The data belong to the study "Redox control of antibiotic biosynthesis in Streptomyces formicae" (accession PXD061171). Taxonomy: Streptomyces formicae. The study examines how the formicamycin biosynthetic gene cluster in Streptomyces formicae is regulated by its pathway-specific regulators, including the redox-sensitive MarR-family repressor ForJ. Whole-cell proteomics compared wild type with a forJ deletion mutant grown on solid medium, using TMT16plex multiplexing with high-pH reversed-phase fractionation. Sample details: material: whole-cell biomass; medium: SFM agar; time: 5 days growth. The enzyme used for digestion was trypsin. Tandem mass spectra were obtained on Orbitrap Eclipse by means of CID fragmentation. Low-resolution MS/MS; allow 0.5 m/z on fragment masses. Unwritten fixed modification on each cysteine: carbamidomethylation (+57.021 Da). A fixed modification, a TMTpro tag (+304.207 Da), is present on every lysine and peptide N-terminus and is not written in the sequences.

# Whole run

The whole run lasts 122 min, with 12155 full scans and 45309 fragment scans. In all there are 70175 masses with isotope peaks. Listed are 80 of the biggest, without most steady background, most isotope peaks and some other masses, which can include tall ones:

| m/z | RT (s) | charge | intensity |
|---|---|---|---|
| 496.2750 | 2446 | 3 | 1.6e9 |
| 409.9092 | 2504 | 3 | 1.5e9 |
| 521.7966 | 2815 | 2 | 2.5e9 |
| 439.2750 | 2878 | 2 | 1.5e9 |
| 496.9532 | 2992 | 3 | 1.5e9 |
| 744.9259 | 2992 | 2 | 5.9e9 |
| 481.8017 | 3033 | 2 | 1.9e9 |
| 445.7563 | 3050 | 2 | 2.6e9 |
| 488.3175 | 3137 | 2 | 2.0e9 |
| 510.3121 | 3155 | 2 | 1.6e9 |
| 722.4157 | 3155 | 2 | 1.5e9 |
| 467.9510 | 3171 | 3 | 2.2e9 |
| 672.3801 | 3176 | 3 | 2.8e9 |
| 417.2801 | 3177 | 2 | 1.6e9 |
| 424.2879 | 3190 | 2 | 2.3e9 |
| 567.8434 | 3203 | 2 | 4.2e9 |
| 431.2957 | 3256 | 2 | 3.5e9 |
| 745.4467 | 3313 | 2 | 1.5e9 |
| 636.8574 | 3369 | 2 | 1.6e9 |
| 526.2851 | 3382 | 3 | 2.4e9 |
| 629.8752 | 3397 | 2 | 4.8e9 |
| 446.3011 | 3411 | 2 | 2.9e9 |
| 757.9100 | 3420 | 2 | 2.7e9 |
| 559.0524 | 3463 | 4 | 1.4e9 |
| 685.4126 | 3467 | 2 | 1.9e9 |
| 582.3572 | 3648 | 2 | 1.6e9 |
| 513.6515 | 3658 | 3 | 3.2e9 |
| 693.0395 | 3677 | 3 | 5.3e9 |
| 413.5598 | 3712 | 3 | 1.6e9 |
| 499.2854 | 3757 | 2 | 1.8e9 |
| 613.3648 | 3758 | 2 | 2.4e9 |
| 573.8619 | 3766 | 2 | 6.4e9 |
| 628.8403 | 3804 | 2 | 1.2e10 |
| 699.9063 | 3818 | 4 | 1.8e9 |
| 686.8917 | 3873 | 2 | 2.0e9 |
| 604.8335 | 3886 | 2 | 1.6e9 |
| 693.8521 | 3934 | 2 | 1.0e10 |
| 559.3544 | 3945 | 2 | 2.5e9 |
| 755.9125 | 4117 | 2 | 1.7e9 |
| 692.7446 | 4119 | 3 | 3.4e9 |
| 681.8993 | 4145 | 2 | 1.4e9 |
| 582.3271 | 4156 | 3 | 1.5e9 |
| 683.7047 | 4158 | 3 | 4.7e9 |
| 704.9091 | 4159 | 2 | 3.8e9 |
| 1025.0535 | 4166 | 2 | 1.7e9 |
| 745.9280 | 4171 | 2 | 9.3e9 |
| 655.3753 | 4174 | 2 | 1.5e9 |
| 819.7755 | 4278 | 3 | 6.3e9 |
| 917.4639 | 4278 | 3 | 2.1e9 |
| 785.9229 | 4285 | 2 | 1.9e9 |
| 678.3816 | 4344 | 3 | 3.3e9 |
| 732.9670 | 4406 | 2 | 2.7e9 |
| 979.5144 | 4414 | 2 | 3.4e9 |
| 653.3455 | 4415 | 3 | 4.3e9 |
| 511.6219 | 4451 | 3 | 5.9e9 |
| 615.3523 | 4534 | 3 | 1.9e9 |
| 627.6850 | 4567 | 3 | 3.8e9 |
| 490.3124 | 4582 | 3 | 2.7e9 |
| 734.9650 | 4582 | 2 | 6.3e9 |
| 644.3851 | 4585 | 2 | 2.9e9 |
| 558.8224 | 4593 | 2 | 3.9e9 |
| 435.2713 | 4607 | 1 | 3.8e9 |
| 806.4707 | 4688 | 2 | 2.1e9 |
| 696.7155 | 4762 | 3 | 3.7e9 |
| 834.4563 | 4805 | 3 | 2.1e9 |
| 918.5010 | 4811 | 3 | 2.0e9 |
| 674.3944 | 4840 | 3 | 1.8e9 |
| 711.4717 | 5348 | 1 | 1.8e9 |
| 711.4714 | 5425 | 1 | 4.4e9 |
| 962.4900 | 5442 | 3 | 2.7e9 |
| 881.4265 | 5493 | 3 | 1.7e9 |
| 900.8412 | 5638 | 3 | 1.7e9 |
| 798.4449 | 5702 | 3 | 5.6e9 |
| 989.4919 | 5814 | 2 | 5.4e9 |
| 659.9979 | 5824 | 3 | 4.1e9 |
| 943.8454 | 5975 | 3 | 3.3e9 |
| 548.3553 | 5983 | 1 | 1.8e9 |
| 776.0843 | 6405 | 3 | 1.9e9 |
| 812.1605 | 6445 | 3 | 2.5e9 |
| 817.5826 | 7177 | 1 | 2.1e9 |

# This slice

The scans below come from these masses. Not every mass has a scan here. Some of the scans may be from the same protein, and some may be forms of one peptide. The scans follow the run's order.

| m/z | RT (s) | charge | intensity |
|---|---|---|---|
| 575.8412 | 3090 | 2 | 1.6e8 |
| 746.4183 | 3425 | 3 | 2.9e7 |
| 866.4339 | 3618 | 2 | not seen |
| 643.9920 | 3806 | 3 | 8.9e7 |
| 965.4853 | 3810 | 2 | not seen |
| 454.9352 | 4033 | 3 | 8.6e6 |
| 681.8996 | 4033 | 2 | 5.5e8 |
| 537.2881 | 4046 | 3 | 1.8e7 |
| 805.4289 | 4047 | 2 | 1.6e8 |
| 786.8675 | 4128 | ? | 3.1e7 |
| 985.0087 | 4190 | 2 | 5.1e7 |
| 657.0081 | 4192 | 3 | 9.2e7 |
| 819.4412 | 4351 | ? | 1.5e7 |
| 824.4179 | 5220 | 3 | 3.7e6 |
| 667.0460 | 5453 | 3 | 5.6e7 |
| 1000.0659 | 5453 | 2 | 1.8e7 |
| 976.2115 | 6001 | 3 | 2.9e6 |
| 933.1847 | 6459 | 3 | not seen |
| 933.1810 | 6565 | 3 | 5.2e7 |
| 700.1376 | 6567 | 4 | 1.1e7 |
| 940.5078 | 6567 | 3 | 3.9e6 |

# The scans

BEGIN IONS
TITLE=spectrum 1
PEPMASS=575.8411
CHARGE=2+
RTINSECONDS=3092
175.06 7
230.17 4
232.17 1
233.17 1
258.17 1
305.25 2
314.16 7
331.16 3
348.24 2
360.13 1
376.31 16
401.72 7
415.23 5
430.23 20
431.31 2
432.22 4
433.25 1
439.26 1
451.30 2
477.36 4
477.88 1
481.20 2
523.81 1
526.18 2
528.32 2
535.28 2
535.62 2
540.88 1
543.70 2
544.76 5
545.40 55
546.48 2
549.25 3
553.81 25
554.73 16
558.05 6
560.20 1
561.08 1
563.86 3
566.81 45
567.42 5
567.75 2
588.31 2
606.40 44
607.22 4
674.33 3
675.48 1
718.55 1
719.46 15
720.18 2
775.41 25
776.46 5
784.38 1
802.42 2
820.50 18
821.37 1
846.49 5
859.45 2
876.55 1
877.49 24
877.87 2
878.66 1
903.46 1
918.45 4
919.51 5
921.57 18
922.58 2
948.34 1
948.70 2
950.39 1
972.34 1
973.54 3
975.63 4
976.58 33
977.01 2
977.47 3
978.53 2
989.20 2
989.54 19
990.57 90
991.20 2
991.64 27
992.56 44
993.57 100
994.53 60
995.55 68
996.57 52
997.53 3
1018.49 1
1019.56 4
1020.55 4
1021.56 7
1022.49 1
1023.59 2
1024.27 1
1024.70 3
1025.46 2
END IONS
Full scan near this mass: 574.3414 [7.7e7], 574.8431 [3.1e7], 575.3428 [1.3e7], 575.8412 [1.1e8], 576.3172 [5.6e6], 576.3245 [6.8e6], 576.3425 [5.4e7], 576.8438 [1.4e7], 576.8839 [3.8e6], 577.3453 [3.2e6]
Suggested sequence: ATELTGVR
Estimated confidence: 99%
Assignments:
- y1, 175.06
- y3-NH3, 314.16
- y3, 331.16
- a1, 348.24
- b1, 376.31
- y4-NH3, 415.23
- y4, 432.22
- y4 isotope, 433.25
- b2, 477.36
- y5-NH3, 528.32
- y5, 545.40
- y5 isotope, 546.48
- parent-H2O 2+, 566.81
- b3-H2O, 588.31
- b3, 606.40
- b3 isotope, 607.22
- y6, 674.33
- y6 isotope, 675.48
- b4, 719.46
- y7, 775.41
- y7 isotope, 776.46
- b5-H2O, 802.42
- b5, 820.50
- b5 isotope, 821.37
- b6, 877.49
- b7, 976.58

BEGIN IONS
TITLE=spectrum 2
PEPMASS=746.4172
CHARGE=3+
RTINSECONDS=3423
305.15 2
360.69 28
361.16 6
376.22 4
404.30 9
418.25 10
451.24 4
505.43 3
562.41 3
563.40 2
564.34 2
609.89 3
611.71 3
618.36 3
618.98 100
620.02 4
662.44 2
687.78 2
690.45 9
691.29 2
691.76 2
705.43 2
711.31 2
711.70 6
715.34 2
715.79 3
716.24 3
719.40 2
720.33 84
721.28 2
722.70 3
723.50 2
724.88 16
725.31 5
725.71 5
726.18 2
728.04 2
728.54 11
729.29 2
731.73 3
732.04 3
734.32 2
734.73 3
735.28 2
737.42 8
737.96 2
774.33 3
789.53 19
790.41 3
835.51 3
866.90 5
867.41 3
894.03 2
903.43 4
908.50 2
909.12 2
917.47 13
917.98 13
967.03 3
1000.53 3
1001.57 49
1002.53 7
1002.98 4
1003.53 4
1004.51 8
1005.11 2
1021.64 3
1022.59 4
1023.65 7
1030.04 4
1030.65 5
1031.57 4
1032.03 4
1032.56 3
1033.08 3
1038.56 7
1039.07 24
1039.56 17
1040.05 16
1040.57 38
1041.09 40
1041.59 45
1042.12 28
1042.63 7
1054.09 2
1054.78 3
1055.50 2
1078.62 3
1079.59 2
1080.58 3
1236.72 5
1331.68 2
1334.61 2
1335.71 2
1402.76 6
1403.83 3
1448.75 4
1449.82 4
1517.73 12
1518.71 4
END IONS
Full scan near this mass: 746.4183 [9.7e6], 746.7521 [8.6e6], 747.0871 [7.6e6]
Suggested sequence: VTGQVPDGTGADDLRK
Estimated confidence: 99%
Assignments:
- y3 2+, 360.69
- b1, 404.30
- y4 2+, 418.25
- b2, 505.43
- b3, 562.41
- y9 2+, 618.98
- b4, 690.45
- b4 isotope, 691.29
- y3, 720.33
- y3 isotope, 721.28
- y11 2+, 724.88
- b5, 789.53
- b5 isotope, 790.41
- y4, 835.51
- b15 2+, 894.03
- y15 2+, 917.98
- b7, 1001.57
- b7 isotope, 1002.53
- y6-NH3, 1004.51
- y6, 1021.64
- b8-H2O, 1040.57
- y7, 1078.62
- y7 isotope, 1079.59
- y9, 1236.72
- b12, 1402.76
- b12 isotope, 1403.83
- y11, 1448.75
- y11 isotope, 1449.82
- b13, 1517.73
- b13 isotope, 1518.71

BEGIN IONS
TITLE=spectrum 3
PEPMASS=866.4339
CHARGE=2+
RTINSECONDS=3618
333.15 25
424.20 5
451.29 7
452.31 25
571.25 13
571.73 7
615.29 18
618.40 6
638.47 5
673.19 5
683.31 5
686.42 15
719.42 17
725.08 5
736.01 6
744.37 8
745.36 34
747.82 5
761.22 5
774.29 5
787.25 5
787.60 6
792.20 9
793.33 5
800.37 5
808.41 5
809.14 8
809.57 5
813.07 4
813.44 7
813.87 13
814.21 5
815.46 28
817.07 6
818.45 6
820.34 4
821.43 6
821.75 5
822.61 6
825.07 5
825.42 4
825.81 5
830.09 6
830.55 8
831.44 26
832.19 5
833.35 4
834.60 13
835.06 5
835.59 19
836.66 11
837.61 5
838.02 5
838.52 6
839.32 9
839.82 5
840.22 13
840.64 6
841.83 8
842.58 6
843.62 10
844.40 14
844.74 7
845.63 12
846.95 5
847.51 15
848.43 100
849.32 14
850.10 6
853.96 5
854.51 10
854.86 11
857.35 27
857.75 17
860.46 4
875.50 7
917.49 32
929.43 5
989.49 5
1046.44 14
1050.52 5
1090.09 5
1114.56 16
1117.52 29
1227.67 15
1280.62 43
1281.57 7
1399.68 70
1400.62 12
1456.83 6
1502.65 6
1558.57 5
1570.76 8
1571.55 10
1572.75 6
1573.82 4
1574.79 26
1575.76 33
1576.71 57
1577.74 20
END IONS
Suggested sequence: FYAEGGGQIGDTGR
Estimated confidence: 99%
Assignments:
- y3, 333.15
- b1, 452.31
- b2, 615.29
- y6, 618.40
- b3, 686.42
- b4, 815.46
- a5, 844.40
- b5-H2O, 854.51
- parent-H2O 2+, 857.35
- y9, 860.46
- y10, 917.49
- b6, 929.43
- y11, 1046.44
- b8, 1114.56
- y12, 1117.52
- b9, 1227.67
- y13, 1280.62
- y13 isotope, 1281.57
- b11, 1399.68
- b11 isotope, 1400.62

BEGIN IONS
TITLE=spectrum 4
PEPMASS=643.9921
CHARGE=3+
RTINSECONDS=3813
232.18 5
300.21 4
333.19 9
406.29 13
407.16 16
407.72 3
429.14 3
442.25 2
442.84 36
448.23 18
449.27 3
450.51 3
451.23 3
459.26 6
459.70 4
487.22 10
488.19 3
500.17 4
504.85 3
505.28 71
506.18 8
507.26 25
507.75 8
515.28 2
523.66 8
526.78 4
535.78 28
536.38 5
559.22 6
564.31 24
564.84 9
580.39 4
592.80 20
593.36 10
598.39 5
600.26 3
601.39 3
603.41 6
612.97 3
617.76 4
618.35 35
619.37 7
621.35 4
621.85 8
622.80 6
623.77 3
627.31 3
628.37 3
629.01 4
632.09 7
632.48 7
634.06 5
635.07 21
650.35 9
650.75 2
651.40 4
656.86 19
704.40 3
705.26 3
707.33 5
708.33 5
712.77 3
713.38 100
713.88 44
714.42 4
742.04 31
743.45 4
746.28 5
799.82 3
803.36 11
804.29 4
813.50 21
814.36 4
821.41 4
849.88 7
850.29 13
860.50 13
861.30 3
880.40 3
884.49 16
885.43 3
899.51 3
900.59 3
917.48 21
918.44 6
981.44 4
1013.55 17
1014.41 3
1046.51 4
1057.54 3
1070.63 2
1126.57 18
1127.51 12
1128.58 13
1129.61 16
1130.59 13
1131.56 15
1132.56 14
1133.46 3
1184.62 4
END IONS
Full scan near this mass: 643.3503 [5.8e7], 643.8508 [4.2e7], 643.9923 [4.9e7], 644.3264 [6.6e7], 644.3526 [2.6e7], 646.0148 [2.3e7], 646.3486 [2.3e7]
Relative to scan 3, this peptide measures about 198.10 Da heavier. Shared peaks include scan 3's y3, y6, y9, y10 and y11. Shifted by that mass: that scan's b1 to 650.35 (b3 here), b2 to 813.50 (b4 here), b3 to 884.49 (b5 here), b4 to 1013.55 (b6 here).
Suggested sequence: TPFYAEGGGQIGDTGR
Estimated confidence: 99%
Assignments:
- y2, 232.18
- y3, 333.19
- b1, 406.29
- b5 2+, 442.84
- y4, 448.23
- y4 isotope, 449.27
- y10 2+, 459.26
- y5-H2O, 487.22
- y5-H2O isotope, 488.19
- y5, 505.28
- y5 isotope, 506.18
- b6 2+, 507.26
- b7 2+, 535.78
- b8 2+, 564.31
- b9 2+, 592.80
- y6, 618.35
- y6 isotope, 619.37
- b3, 650.35
- b10 2+, 656.86
- b11 2+, 713.38
- b12 2+, 742.04
- y8, 803.36
- y8 isotope, 804.29
- b4, 813.50
- b4 isotope, 814.36
- b14 2+, 850.29
- y9, 860.50
- y9 isotope, 861.30
- b5, 884.49
- b5 isotope, 885.43
- y10, 917.48
- y10 isotope, 918.44
- b6, 1013.55
- b6 isotope, 1014.41
- y11, 1046.51
- b7, 1070.63
- b9, 1184.62

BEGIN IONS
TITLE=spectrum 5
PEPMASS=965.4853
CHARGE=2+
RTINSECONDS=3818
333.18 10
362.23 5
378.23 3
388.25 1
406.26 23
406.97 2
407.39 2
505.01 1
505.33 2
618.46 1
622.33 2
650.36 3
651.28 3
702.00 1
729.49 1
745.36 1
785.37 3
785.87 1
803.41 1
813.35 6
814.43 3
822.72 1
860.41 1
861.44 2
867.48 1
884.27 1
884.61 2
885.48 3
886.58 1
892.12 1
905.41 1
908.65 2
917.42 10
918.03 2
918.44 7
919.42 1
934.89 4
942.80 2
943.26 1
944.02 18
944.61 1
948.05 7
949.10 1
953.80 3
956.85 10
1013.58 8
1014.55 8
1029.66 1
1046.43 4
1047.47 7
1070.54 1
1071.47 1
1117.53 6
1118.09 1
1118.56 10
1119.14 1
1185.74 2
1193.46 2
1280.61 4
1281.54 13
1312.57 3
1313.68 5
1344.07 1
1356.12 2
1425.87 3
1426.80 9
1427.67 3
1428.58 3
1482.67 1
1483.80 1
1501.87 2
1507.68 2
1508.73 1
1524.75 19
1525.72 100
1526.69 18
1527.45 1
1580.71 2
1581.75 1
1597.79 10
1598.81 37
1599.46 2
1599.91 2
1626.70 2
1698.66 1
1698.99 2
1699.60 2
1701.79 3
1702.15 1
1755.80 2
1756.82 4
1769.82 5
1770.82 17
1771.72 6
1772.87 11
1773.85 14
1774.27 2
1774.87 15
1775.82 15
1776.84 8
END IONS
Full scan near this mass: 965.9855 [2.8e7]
The same neutral mass as scan 4, in a different charge state and at about the same time. The peaks in common include that scan's b3, b4, b5, b6, y3, y5, y10 and y11.
Suggested sequence: TPFYAEGGGQIGDTGR
Estimated confidence: 99%
Assignments:
- y3, 333.18
- a1, 378.23
- b1, 406.26
- y5, 505.33
- b3, 650.36
- b4, 813.35
- b4 isotope, 814.43
- b5, 884.61
- y10, 917.42
- b6, 1013.58
- y11, 1046.43
- y12, 1117.53
- y13, 1280.61
- b10, 1312.57
- b11, 1425.87
- y15-NH3, 1507.68
- y15-NH3 isotope, 1508.73
- y15, 1524.75
- b13-NH3, 1580.71
- b13-NH3 isotope, 1581.75
- b13, 1597.79

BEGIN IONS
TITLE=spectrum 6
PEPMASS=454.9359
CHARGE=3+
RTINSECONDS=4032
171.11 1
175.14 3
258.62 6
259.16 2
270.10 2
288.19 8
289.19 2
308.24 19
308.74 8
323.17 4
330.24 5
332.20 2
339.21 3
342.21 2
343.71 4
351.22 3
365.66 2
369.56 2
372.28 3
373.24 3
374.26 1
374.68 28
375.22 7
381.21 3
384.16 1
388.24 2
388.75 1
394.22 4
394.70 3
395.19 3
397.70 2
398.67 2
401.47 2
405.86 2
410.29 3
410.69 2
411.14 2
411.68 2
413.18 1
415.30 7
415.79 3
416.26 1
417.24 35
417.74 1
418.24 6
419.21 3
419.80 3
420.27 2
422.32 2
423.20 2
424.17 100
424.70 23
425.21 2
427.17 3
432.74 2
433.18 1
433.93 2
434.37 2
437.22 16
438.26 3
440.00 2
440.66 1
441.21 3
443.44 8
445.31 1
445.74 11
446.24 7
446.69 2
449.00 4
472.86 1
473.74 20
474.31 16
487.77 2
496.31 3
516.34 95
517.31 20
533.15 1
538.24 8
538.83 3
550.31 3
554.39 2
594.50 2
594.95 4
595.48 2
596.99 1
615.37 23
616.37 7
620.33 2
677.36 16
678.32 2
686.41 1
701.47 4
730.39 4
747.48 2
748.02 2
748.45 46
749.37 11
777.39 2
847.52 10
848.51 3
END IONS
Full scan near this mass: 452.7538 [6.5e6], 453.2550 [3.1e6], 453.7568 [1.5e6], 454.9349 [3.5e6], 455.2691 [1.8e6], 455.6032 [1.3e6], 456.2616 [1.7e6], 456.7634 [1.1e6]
Suggested sequence: LDSGAVVEIR
Estimated confidence: 99%
Assignments:
- y1, 175.14
- y2, 288.19
- y5 2+, 308.24
- y6 2+, 343.71
- y7 2+, 372.28
- b5 2+, 374.68
- y3, 417.24
- b6 2+, 424.17
- b7 2+ or y9 2+, 473.74
- y4, 516.34
- y4 isotope, 517.31
- b8 2+, 538.24
- y5, 615.37
- y5 isotope, 616.37
- b4, 677.36
- b4 isotope, 678.32
- b5-H2O, 730.39
- b5, 748.45
- b5 isotope, 749.37
- b6, 847.52
- b6 isotope, 848.51

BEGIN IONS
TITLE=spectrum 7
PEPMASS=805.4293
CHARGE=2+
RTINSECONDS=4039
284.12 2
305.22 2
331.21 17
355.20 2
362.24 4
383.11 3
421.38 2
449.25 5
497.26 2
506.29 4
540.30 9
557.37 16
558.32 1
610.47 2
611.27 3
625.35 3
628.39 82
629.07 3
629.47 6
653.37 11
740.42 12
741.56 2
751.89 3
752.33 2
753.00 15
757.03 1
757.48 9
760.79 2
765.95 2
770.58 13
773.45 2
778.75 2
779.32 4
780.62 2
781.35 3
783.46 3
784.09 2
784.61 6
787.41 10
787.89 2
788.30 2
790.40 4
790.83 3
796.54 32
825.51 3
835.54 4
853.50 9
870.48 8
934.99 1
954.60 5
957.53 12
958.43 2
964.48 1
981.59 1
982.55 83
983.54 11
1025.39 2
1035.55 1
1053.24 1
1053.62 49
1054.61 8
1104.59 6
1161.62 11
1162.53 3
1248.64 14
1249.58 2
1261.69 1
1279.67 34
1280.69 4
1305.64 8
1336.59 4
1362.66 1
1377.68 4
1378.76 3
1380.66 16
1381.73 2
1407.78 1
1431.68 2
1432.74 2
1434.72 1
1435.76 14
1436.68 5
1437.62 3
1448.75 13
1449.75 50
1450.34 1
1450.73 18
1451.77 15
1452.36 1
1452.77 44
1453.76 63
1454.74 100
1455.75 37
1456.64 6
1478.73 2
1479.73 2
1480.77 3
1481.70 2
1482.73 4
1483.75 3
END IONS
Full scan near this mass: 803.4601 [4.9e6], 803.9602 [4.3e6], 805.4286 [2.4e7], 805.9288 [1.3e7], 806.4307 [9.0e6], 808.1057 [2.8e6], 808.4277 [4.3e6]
Suggested sequence: GSGFSLEAPEGVR
Estimated confidence: 99%
Assignments:
- y3, 331.21
- b1, 362.24
- b2, 449.25
- b3, 506.29
- y5-NH3, 540.30
- y5, 557.37
- y5 isotope, 558.32
- y6-NH3, 611.27
- a4, 625.35
- y6, 628.39
- b4, 653.37
- b5, 740.42
- b5 isotope, 741.56
- y7, 757.48
- parent-H2O 2+, 796.54
- a6, 825.51
- b6-H2O, 835.54
- b6, 853.50
- y8, 870.48
- a7, 954.60
- y9, 957.53
- y9 isotope, 958.43
- b7-H2O, 964.48
- b7, 982.55
- b7 isotope, 983.54
- b8-H2O, 1035.55
- b8, 1053.62
- b8 isotope, 1054.61
- y10, 1104.59
- y11, 1161.62
- y11 isotope, 1162.53
- y12, 1248.64
- y12 isotope, 1249.58
- b10-H2O, 1261.69
- b10, 1279.67
- b10 isotope, 1280.69
- b11, 1336.59
- b12, 1435.76
- b12 isotope, 1436.68

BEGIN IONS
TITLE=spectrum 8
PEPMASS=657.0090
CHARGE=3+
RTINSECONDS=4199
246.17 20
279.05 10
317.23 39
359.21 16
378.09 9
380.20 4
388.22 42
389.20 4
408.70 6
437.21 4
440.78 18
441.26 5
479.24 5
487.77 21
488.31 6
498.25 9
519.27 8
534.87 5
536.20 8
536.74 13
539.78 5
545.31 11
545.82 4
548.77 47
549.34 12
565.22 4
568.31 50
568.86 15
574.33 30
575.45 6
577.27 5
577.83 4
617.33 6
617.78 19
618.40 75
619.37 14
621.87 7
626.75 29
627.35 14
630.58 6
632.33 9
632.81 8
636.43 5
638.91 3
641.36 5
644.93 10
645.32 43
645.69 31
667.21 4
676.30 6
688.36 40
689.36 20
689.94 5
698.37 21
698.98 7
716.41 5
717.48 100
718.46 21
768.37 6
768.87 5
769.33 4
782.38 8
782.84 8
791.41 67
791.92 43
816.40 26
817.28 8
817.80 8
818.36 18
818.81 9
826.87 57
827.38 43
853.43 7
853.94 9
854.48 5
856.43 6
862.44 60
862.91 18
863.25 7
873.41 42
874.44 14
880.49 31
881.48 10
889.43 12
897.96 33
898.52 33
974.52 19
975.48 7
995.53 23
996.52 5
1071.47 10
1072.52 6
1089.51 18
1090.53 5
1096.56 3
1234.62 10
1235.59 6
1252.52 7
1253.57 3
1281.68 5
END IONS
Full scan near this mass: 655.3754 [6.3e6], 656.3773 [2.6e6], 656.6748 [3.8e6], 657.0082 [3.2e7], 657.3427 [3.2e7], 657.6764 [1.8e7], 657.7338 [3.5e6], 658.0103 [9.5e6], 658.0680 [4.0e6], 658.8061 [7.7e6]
Suggested sequence: DVVVYDTGQNWAAAR
Estimated confidence: 99%
Assignments:
- y2, 246.17
- y3, 317.23
- y4, 388.22
- y4 isotope, 389.20
- y7 2+, 408.70
- y8 2+, 437.21
- b5 2+, 440.78
- y9 2+, 487.77
- b2, 519.27
- b7-H2O 2+, 539.78
- y10 2+, 545.31
- b7 2+, 548.77
- b8-H2O 2+, 568.31
- y5, 574.33
- y5 isotope, 575.45
- b8 2+, 577.27
- y11-H2O 2+, 617.78
- b3, 618.40
- b3 isotope, 619.37
- y11 2+, 626.75
- b9-H2O 2+, 632.33
- b9 2+, 641.36
- y12 2+, 676.30
- y6, 688.36
- y6 isotope, 689.36
- b10 2+, 698.37
- b4, 717.48
- b4 isotope, 718.46
- b11-H2O 2+, 782.38
- b11 2+, 791.41
- y7, 816.40
- y7 isotope, 817.28
- b12 2+, 826.87
- b13-H2O 2+, 853.43
- y8-NH3, 856.43
- b13 2+, 862.44
- y8, 873.41
- y8 isotope, 874.44
- b5, 880.49
- b5 isotope, 881.48
- b14 2+, 897.96
- y9, 974.52
- y9 isotope, 975.48
- b6, 995.53
- b6 isotope, 996.52
- y10-H2O, 1071.47
- y10, 1089.51
- y10 isotope, 1090.53
- b7, 1096.56
- y11, 1252.52
- y11 isotope, 1253.57
- b9, 1281.68

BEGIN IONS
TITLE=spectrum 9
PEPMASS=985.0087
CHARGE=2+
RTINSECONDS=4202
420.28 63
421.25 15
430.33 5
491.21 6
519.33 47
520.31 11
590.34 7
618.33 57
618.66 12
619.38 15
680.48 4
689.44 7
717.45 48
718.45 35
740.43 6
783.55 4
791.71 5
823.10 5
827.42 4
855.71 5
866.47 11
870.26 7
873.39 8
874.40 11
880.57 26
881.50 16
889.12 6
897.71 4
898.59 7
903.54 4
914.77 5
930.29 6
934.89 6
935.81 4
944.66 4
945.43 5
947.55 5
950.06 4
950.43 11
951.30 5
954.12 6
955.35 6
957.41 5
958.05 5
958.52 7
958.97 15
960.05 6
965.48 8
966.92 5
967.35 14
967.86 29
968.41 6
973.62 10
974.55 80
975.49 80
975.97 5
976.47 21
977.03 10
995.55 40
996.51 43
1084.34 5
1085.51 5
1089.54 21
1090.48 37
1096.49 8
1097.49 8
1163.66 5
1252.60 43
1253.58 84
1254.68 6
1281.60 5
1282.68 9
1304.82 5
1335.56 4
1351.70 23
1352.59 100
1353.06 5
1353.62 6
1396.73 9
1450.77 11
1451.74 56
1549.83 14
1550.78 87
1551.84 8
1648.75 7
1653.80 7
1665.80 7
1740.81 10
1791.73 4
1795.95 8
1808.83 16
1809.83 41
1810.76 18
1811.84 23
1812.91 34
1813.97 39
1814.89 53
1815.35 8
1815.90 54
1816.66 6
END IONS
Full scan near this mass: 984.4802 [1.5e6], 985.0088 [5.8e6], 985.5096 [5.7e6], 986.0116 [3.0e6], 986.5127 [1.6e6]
Same neutral mass as scan 8, in a different charge state and at about the same time. Recurring here: scan 8's b5, b6, b7, b9, y8, y9, y10 and y11.
Suggested sequence: DVVVYDTGQNWAAAR
Estimated confidence: 99%
Assignments:
- b1, 420.28
- b1 isotope, 421.25
- b2, 519.33
- b2 isotope, 520.31
- a3, 590.34
- b3, 618.33
- a4, 689.44
- b4, 717.45
- y8, 873.39
- b5, 880.57
- b5 isotope, 881.50
- y9-NH3, 957.41
- y9, 974.55
- b6, 995.55
- y10, 1089.54
- b7, 1096.49
- y11, 1252.60
- b9, 1281.60
- y12, 1351.70
- y13, 1450.77
- y14, 1549.83

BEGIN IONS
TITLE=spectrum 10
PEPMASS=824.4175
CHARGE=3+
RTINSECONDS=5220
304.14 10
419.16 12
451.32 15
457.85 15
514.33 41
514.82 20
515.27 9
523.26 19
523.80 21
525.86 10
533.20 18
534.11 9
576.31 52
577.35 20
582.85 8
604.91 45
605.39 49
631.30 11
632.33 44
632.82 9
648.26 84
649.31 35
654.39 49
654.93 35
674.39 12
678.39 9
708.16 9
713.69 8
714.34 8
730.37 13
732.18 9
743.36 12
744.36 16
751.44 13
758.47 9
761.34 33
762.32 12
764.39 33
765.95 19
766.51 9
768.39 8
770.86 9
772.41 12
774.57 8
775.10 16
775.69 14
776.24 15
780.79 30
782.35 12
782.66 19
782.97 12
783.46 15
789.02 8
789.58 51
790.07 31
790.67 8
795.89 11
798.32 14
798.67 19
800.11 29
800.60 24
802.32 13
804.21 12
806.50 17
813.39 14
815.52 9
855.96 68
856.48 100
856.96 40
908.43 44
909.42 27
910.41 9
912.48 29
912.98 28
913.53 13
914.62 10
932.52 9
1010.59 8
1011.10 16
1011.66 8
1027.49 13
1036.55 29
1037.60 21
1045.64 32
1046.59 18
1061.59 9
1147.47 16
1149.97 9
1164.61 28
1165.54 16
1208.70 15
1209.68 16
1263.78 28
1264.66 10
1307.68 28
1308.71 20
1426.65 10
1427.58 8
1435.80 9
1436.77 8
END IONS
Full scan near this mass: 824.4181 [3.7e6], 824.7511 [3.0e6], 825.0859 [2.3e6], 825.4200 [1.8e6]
Suggested sequence: DGVPASTLYVQQFIDNDER
Estimated confidence: 99%
Assignments:
- y2, 304.14
- y3, 419.16
- y4, 533.20
- y4 isotope, 534.11
- b3, 576.31
- b3 isotope, 577.35
- y9 2+, 582.85
- b9 2+, 604.91
- y10 2+, 632.33
- y5, 648.26
- y5 isotope, 649.31
- b10 2+, 654.39
- y11 2+, 713.69
- y6-H2O, 743.36
- b5 or y6-NH3, 744.36
- y6, 761.34
- y6 isotope, 762.32
- y12 2+, 770.86
- b12 2+, 782.66
- b13 2+, 855.96
- y7, 908.43
- y7 isotope, 909.42
- b14 2+, 912.48
- b7, 932.52
- b16 2+ or b8-H2O, 1027.49
- y8, 1036.55
- y8 isotope, 1037.60
- b8, 1045.64
- b8 isotope, 1046.59
- y9, 1164.61
- y9 isotope, 1165.54
- b9, 1208.70
- b10, 1307.68
- b10 isotope, 1308.71
- y11, 1426.65
- y11 isotope, 1427.58
- b11, 1435.80
- b11 isotope, 1436.77

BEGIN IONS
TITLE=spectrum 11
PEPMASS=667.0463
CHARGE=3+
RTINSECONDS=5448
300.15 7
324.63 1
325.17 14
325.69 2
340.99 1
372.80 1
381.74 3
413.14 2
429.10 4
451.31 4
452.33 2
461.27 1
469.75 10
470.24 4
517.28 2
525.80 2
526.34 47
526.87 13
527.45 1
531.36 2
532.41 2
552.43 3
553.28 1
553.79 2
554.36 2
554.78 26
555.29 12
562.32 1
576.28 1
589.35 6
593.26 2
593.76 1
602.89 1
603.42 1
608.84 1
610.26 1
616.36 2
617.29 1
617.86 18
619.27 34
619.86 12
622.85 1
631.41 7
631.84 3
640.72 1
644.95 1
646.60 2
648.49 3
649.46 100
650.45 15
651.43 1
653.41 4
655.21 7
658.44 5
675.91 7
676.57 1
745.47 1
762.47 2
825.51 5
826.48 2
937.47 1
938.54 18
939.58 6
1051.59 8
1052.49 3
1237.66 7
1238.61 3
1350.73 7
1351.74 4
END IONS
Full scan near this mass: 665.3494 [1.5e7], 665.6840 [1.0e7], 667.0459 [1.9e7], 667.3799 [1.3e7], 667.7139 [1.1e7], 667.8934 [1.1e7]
Suggested sequence: EDFEILGELPTK
Estimated confidence: 99%
Assignments:
- y3 2+, 325.17
- y4 2+, 381.74
- y1, 451.31
- b5 2+, 469.75
- b6 2+, 526.34
- y2, 552.43
- y2 isotope, 553.28
- b7 2+, 554.78
- b8 2+, 619.27
- y3-H2O, 631.41
- y3, 649.46
- y3 isotope, 650.45
- b9 2+, 675.91
- y4, 762.47
- b4, 825.51
- b4 isotope, 826.48
- b5, 938.54
- b5 isotope, 939.58
- b6, 1051.59
- b6 isotope, 1052.49
- b8, 1237.66
- b8 isotope, 1238.61
- b9, 1350.73
- b9 isotope, 1351.74

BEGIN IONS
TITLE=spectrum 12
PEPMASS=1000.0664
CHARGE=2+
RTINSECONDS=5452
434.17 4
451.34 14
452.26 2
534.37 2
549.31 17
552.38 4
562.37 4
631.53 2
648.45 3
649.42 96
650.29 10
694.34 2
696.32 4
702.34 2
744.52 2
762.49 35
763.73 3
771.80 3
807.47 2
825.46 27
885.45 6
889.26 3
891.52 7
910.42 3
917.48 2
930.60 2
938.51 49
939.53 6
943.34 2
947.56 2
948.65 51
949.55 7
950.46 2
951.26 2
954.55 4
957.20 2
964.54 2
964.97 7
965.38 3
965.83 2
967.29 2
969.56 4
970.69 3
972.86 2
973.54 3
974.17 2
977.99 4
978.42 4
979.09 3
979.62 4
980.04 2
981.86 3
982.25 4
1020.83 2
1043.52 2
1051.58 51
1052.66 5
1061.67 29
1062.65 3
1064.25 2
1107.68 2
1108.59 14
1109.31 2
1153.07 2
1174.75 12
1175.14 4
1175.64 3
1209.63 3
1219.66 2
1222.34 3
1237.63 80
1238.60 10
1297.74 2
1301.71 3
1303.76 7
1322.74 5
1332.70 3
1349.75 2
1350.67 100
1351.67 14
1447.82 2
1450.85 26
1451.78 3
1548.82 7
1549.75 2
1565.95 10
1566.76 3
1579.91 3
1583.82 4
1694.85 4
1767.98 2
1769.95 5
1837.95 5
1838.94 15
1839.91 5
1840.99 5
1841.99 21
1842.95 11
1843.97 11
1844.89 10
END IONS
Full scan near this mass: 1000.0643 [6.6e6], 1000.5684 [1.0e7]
The same neutral mass as scan 11, in a different charge state and at about the same time. Recurring here: that scan's b5, b6, b8, b9, y1, y2, y3 and y4.
Suggested sequence: EDFEILGELPTK
Estimated confidence: 99%
Assignments:
- b1, 434.17
- y1, 451.34
- y1 isotope, 452.26
- y2-H2O, 534.37
- b2, 549.31
- y2, 552.38
- y3, 649.42
- y3 isotope, 650.29
- b3, 696.32
- y4-H2O, 744.52
- y4, 762.49
- b4-H2O, 807.47
- b4, 825.46
- y5, 891.52
- a5, 910.42
- y6-H2O, 930.60
- b5, 938.51
- b5 isotope, 939.53
- y6, 948.65
- y6 isotope, 949.55
- b6, 1051.58
- b6 isotope, 1052.66
- y7, 1061.67
- y7 isotope, 1062.65
- b7, 1108.59
- y8, 1174.75
- a8, 1209.63
- b8-H2O, 1219.66
- b8, 1237.63
- b8 isotope, 1238.60
- y9, 1303.76
- a9, 1322.74
- b9-H2O, 1332.70
- b9, 1350.67
- b9 isotope, 1351.67
- b10, 1447.82
- y10, 1450.85
- y10 isotope, 1451.78
- y11, 1565.95
- y11 isotope, 1566.76

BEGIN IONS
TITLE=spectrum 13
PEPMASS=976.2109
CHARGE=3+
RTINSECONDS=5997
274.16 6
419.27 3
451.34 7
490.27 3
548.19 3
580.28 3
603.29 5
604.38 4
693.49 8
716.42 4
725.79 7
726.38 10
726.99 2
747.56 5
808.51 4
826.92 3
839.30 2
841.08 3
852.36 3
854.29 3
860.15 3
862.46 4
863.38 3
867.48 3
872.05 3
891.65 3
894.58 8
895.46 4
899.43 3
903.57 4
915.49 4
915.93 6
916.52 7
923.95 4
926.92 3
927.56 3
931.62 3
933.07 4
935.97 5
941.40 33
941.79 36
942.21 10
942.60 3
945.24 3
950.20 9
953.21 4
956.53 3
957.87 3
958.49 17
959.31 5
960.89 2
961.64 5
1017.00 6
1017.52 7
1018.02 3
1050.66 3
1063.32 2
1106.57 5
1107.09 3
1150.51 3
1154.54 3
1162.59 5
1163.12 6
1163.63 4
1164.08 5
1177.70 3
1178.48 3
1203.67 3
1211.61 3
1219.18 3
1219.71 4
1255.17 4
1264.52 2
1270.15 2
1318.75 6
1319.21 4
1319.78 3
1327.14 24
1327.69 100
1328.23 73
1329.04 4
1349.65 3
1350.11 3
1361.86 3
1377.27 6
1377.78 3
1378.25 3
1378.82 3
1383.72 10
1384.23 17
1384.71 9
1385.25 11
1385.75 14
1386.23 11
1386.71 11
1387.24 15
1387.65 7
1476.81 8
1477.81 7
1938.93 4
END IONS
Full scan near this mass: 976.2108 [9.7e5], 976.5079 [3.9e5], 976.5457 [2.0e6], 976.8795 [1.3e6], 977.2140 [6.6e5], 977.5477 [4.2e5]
Suggested sequence: NAIISASELASDLTGERPPVVLDVR
Estimated confidence: 90%
Assignments:
- y2, 274.16
- b1, 419.27
- b2, 490.27
- b3, 603.29
- b4, 716.42
- y13 2+, 726.38
- y15 2+, 826.92
- y16 2+, 862.46
- y8, 894.58
- y8 isotope, 895.46
- b7, 961.64
- b17 2+, 1017.00
- y9, 1050.66
- b9, 1203.67
- y23 2+, 1219.18
- b23 2+, 1327.69
- b11, 1361.86
- b12, 1476.81
- b12 isotope, 1477.81

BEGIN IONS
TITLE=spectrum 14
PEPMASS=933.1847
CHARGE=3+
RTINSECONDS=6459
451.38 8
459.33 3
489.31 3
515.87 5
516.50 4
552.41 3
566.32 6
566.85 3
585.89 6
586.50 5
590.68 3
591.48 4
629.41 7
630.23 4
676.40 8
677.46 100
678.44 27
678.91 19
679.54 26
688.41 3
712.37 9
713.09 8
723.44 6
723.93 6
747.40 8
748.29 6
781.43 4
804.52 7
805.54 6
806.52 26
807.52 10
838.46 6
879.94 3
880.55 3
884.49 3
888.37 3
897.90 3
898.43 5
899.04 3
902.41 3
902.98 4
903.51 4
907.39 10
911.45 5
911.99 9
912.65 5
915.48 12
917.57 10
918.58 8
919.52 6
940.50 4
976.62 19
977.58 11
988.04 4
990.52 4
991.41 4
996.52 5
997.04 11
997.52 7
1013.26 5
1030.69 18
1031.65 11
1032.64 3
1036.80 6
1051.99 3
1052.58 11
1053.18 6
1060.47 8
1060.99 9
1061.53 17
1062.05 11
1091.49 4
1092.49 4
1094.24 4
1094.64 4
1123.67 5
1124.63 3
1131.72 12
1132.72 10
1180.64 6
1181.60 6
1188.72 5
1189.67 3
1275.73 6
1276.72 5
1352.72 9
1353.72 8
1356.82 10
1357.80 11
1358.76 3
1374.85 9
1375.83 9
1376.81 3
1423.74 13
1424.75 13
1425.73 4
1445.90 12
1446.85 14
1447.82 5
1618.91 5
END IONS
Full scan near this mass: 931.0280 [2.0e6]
Suggested sequence: LAWELLTGSVADGGFGLEPEK
Estimated confidence: 99%
Assignments:
- y1, 451.38
- b2, 489.31
- y3, 677.46
- y3 isotope, 678.44
- b10-H2O 2+, 678.91
- y11 2+, 712.37
- b11 2+, 723.44
- b4, 804.52
- y4, 806.52
- y4 isotope, 807.52
- y15 2+, 884.49
- b5, 917.57
- y6, 976.62
- y6 isotope, 977.58
- b6, 1030.69
- b6 isotope, 1031.65
- b18 2+, 1060.99
- y18 2+, 1062.05
- y7, 1123.67
- y7 isotope, 1124.63
- b7, 1131.72
- b7 isotope, 1132.72
- y8, 1180.64
- y8 isotope, 1181.60
- b8, 1188.72
- b8 isotope, 1189.67
- b9, 1275.73
- b9 isotope, 1276.72
- y10, 1352.72
- y10 isotope, 1353.72
- b10-H2O, 1356.82
- b10-H2O isotope, 1357.80
- b10, 1374.85
- b10 isotope, 1375.83
- y11, 1423.74
- y11 isotope, 1424.75
- b11, 1445.90

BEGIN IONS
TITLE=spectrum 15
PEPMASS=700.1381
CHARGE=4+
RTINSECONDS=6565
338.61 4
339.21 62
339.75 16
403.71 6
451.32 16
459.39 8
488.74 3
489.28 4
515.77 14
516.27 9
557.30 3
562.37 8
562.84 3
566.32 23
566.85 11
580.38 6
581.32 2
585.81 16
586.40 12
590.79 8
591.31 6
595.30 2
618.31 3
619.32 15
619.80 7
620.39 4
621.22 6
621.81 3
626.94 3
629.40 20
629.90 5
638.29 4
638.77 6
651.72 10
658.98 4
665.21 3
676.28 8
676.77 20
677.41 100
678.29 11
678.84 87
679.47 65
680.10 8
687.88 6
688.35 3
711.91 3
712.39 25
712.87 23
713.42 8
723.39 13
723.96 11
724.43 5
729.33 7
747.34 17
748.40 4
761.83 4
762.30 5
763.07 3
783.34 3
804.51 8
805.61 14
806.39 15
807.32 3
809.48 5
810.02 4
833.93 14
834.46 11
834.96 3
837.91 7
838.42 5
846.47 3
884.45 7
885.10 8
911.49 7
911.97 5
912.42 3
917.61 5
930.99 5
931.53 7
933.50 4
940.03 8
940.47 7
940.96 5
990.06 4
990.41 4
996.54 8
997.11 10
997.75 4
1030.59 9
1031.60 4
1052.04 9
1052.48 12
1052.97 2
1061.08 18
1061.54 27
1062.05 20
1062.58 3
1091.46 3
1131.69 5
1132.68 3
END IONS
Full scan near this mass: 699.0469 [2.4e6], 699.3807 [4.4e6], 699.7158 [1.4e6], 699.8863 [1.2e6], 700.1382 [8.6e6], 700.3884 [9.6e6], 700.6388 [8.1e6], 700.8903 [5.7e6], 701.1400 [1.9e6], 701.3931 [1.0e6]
Same neutral mass as scan 14, at another charge, but 2 min later. Shared peaks include scan 14's b7, b11 2+, b18 2+, y1, y3, y4, y11 2+ and y18 2+.
Suggested sequence: LAWELLTGSVADGGFGLEPEK
Estimated confidence: 99%
Assignments:
- y3 2+, 339.21
- y1, 451.32
- b2, 489.28
- y2-H2O or y7 2+, 562.37
- y2, 580.38
- y2 isotope, 581.32
- y9 2+, 619.32
- y10 2+, 676.77
- y3, 677.41
- y3 isotope, 678.29
- b10-H2O 2+, 678.84
- y11 2+, 712.39
- b11 2+, 723.39
- b4, 804.51
- y13 2+, 805.61
- y4, 806.39
- y4 isotope, 807.32
- y14 2+, 833.93
- b5, 917.61
- b17 2+, 996.54
- b6, 1030.59
- b6 isotope, 1031.60
- b18-H2O 2+, 1052.04
- b18 2+, 1061.08
- y18 2+, 1062.05
- b7, 1131.69
- b7 isotope, 1132.68

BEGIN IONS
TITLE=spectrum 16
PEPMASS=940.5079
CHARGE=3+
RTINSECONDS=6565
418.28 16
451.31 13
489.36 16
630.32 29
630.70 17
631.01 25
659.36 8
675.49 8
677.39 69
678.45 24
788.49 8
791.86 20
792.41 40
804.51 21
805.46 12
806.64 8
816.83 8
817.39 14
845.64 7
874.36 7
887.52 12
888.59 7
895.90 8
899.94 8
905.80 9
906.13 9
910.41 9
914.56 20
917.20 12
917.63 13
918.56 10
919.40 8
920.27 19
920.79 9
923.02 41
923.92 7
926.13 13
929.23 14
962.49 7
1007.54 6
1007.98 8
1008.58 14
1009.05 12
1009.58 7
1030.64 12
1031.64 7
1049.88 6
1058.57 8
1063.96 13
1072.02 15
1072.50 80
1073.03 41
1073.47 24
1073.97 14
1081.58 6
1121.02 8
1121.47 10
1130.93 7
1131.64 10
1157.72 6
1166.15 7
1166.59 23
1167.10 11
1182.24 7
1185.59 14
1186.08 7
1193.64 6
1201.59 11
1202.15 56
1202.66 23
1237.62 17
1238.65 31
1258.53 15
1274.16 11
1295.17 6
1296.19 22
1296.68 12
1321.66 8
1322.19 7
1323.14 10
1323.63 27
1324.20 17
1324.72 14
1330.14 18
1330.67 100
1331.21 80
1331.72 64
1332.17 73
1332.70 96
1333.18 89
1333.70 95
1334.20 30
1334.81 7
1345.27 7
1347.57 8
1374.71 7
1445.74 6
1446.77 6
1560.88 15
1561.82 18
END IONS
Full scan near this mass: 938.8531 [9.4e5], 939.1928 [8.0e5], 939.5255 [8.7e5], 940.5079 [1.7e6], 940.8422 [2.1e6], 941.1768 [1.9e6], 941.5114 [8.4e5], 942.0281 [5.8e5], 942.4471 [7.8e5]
Suggested sequence: none found

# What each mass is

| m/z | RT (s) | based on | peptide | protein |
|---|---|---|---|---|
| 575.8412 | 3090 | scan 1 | ATELTGVR | alaS |
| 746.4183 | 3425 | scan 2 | VTGQVPDGTGADDLRK | alaS |
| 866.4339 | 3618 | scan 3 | FYAEGGGQIGDTGR | alaS |
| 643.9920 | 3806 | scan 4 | TPFYAEGGGQIGDTGR | alaS |
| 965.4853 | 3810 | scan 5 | TPFYAEGGGQIGDTGR | alaS |
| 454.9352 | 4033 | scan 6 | LDSGAVVEIR | alaS |
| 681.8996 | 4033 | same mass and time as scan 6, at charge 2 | LDSGAVVEIR | alaS |
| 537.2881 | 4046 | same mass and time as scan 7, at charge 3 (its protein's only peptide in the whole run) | GSGFSLEAPEGVR | DUF779 domain-containing protein (A0ABY3WQU2) (rests on one peptide) |
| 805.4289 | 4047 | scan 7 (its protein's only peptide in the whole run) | GSGFSLEAPEGVR | DUF779 domain-containing protein (A0ABY3WQU2) (rests on one peptide) |
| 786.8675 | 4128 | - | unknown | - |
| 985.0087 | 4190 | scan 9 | DVVVYDTGQNWAAAR | Thiosulfate sulfurtransferase, rhodanese (A0A291QH16) |
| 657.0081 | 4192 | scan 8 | DVVVYDTGQNWAAAR | Thiosulfate sulfurtransferase, rhodanese (A0A291QH16) |
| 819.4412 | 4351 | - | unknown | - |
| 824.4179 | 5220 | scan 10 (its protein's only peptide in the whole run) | DGVPASTLYVQQFIDNDER | 23S rRNA (Guanosine-2'-O-)-methyltransferase rlmB (A0A291QB86) (rests on one peptide) |
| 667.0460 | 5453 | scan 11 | EDFEILGELPTK | alaS |
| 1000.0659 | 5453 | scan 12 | EDFEILGELPTK | alaS |
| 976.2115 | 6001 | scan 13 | NAIISASELASDLTGERPPVVLDVR | Thiosulfate sulfurtransferase, rhodanese (A0A291QH16) |
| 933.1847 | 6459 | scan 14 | LAWELLTGSVADGGFGLEPEK | alaS |
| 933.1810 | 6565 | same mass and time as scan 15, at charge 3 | LAWELLTGSVADGGFGLEPEK | alaS |
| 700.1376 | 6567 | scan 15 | LAWELLTGSVADGGFGLEPEK | alaS |
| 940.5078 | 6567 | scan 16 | unknown | - |

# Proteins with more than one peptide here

- Scans 1, 2, 3, 4, 5, 6, 11, 12, 14 and 15: 7 peptides of Alanine--tRNA ligase (alaS, A0A291Q3J4). These scans cover residues 103-123, 215-226, 260-267, 503-518, 521-530 and 783-798 of its 889 residues.
- Scans 8, 9 and 13: 2 peptides of Thiosulfate sulfurtransferase, rhodanese (KY5_5983, A0A291QH16). These scans cover residues 2-26 and 86-100 of its 281 residues.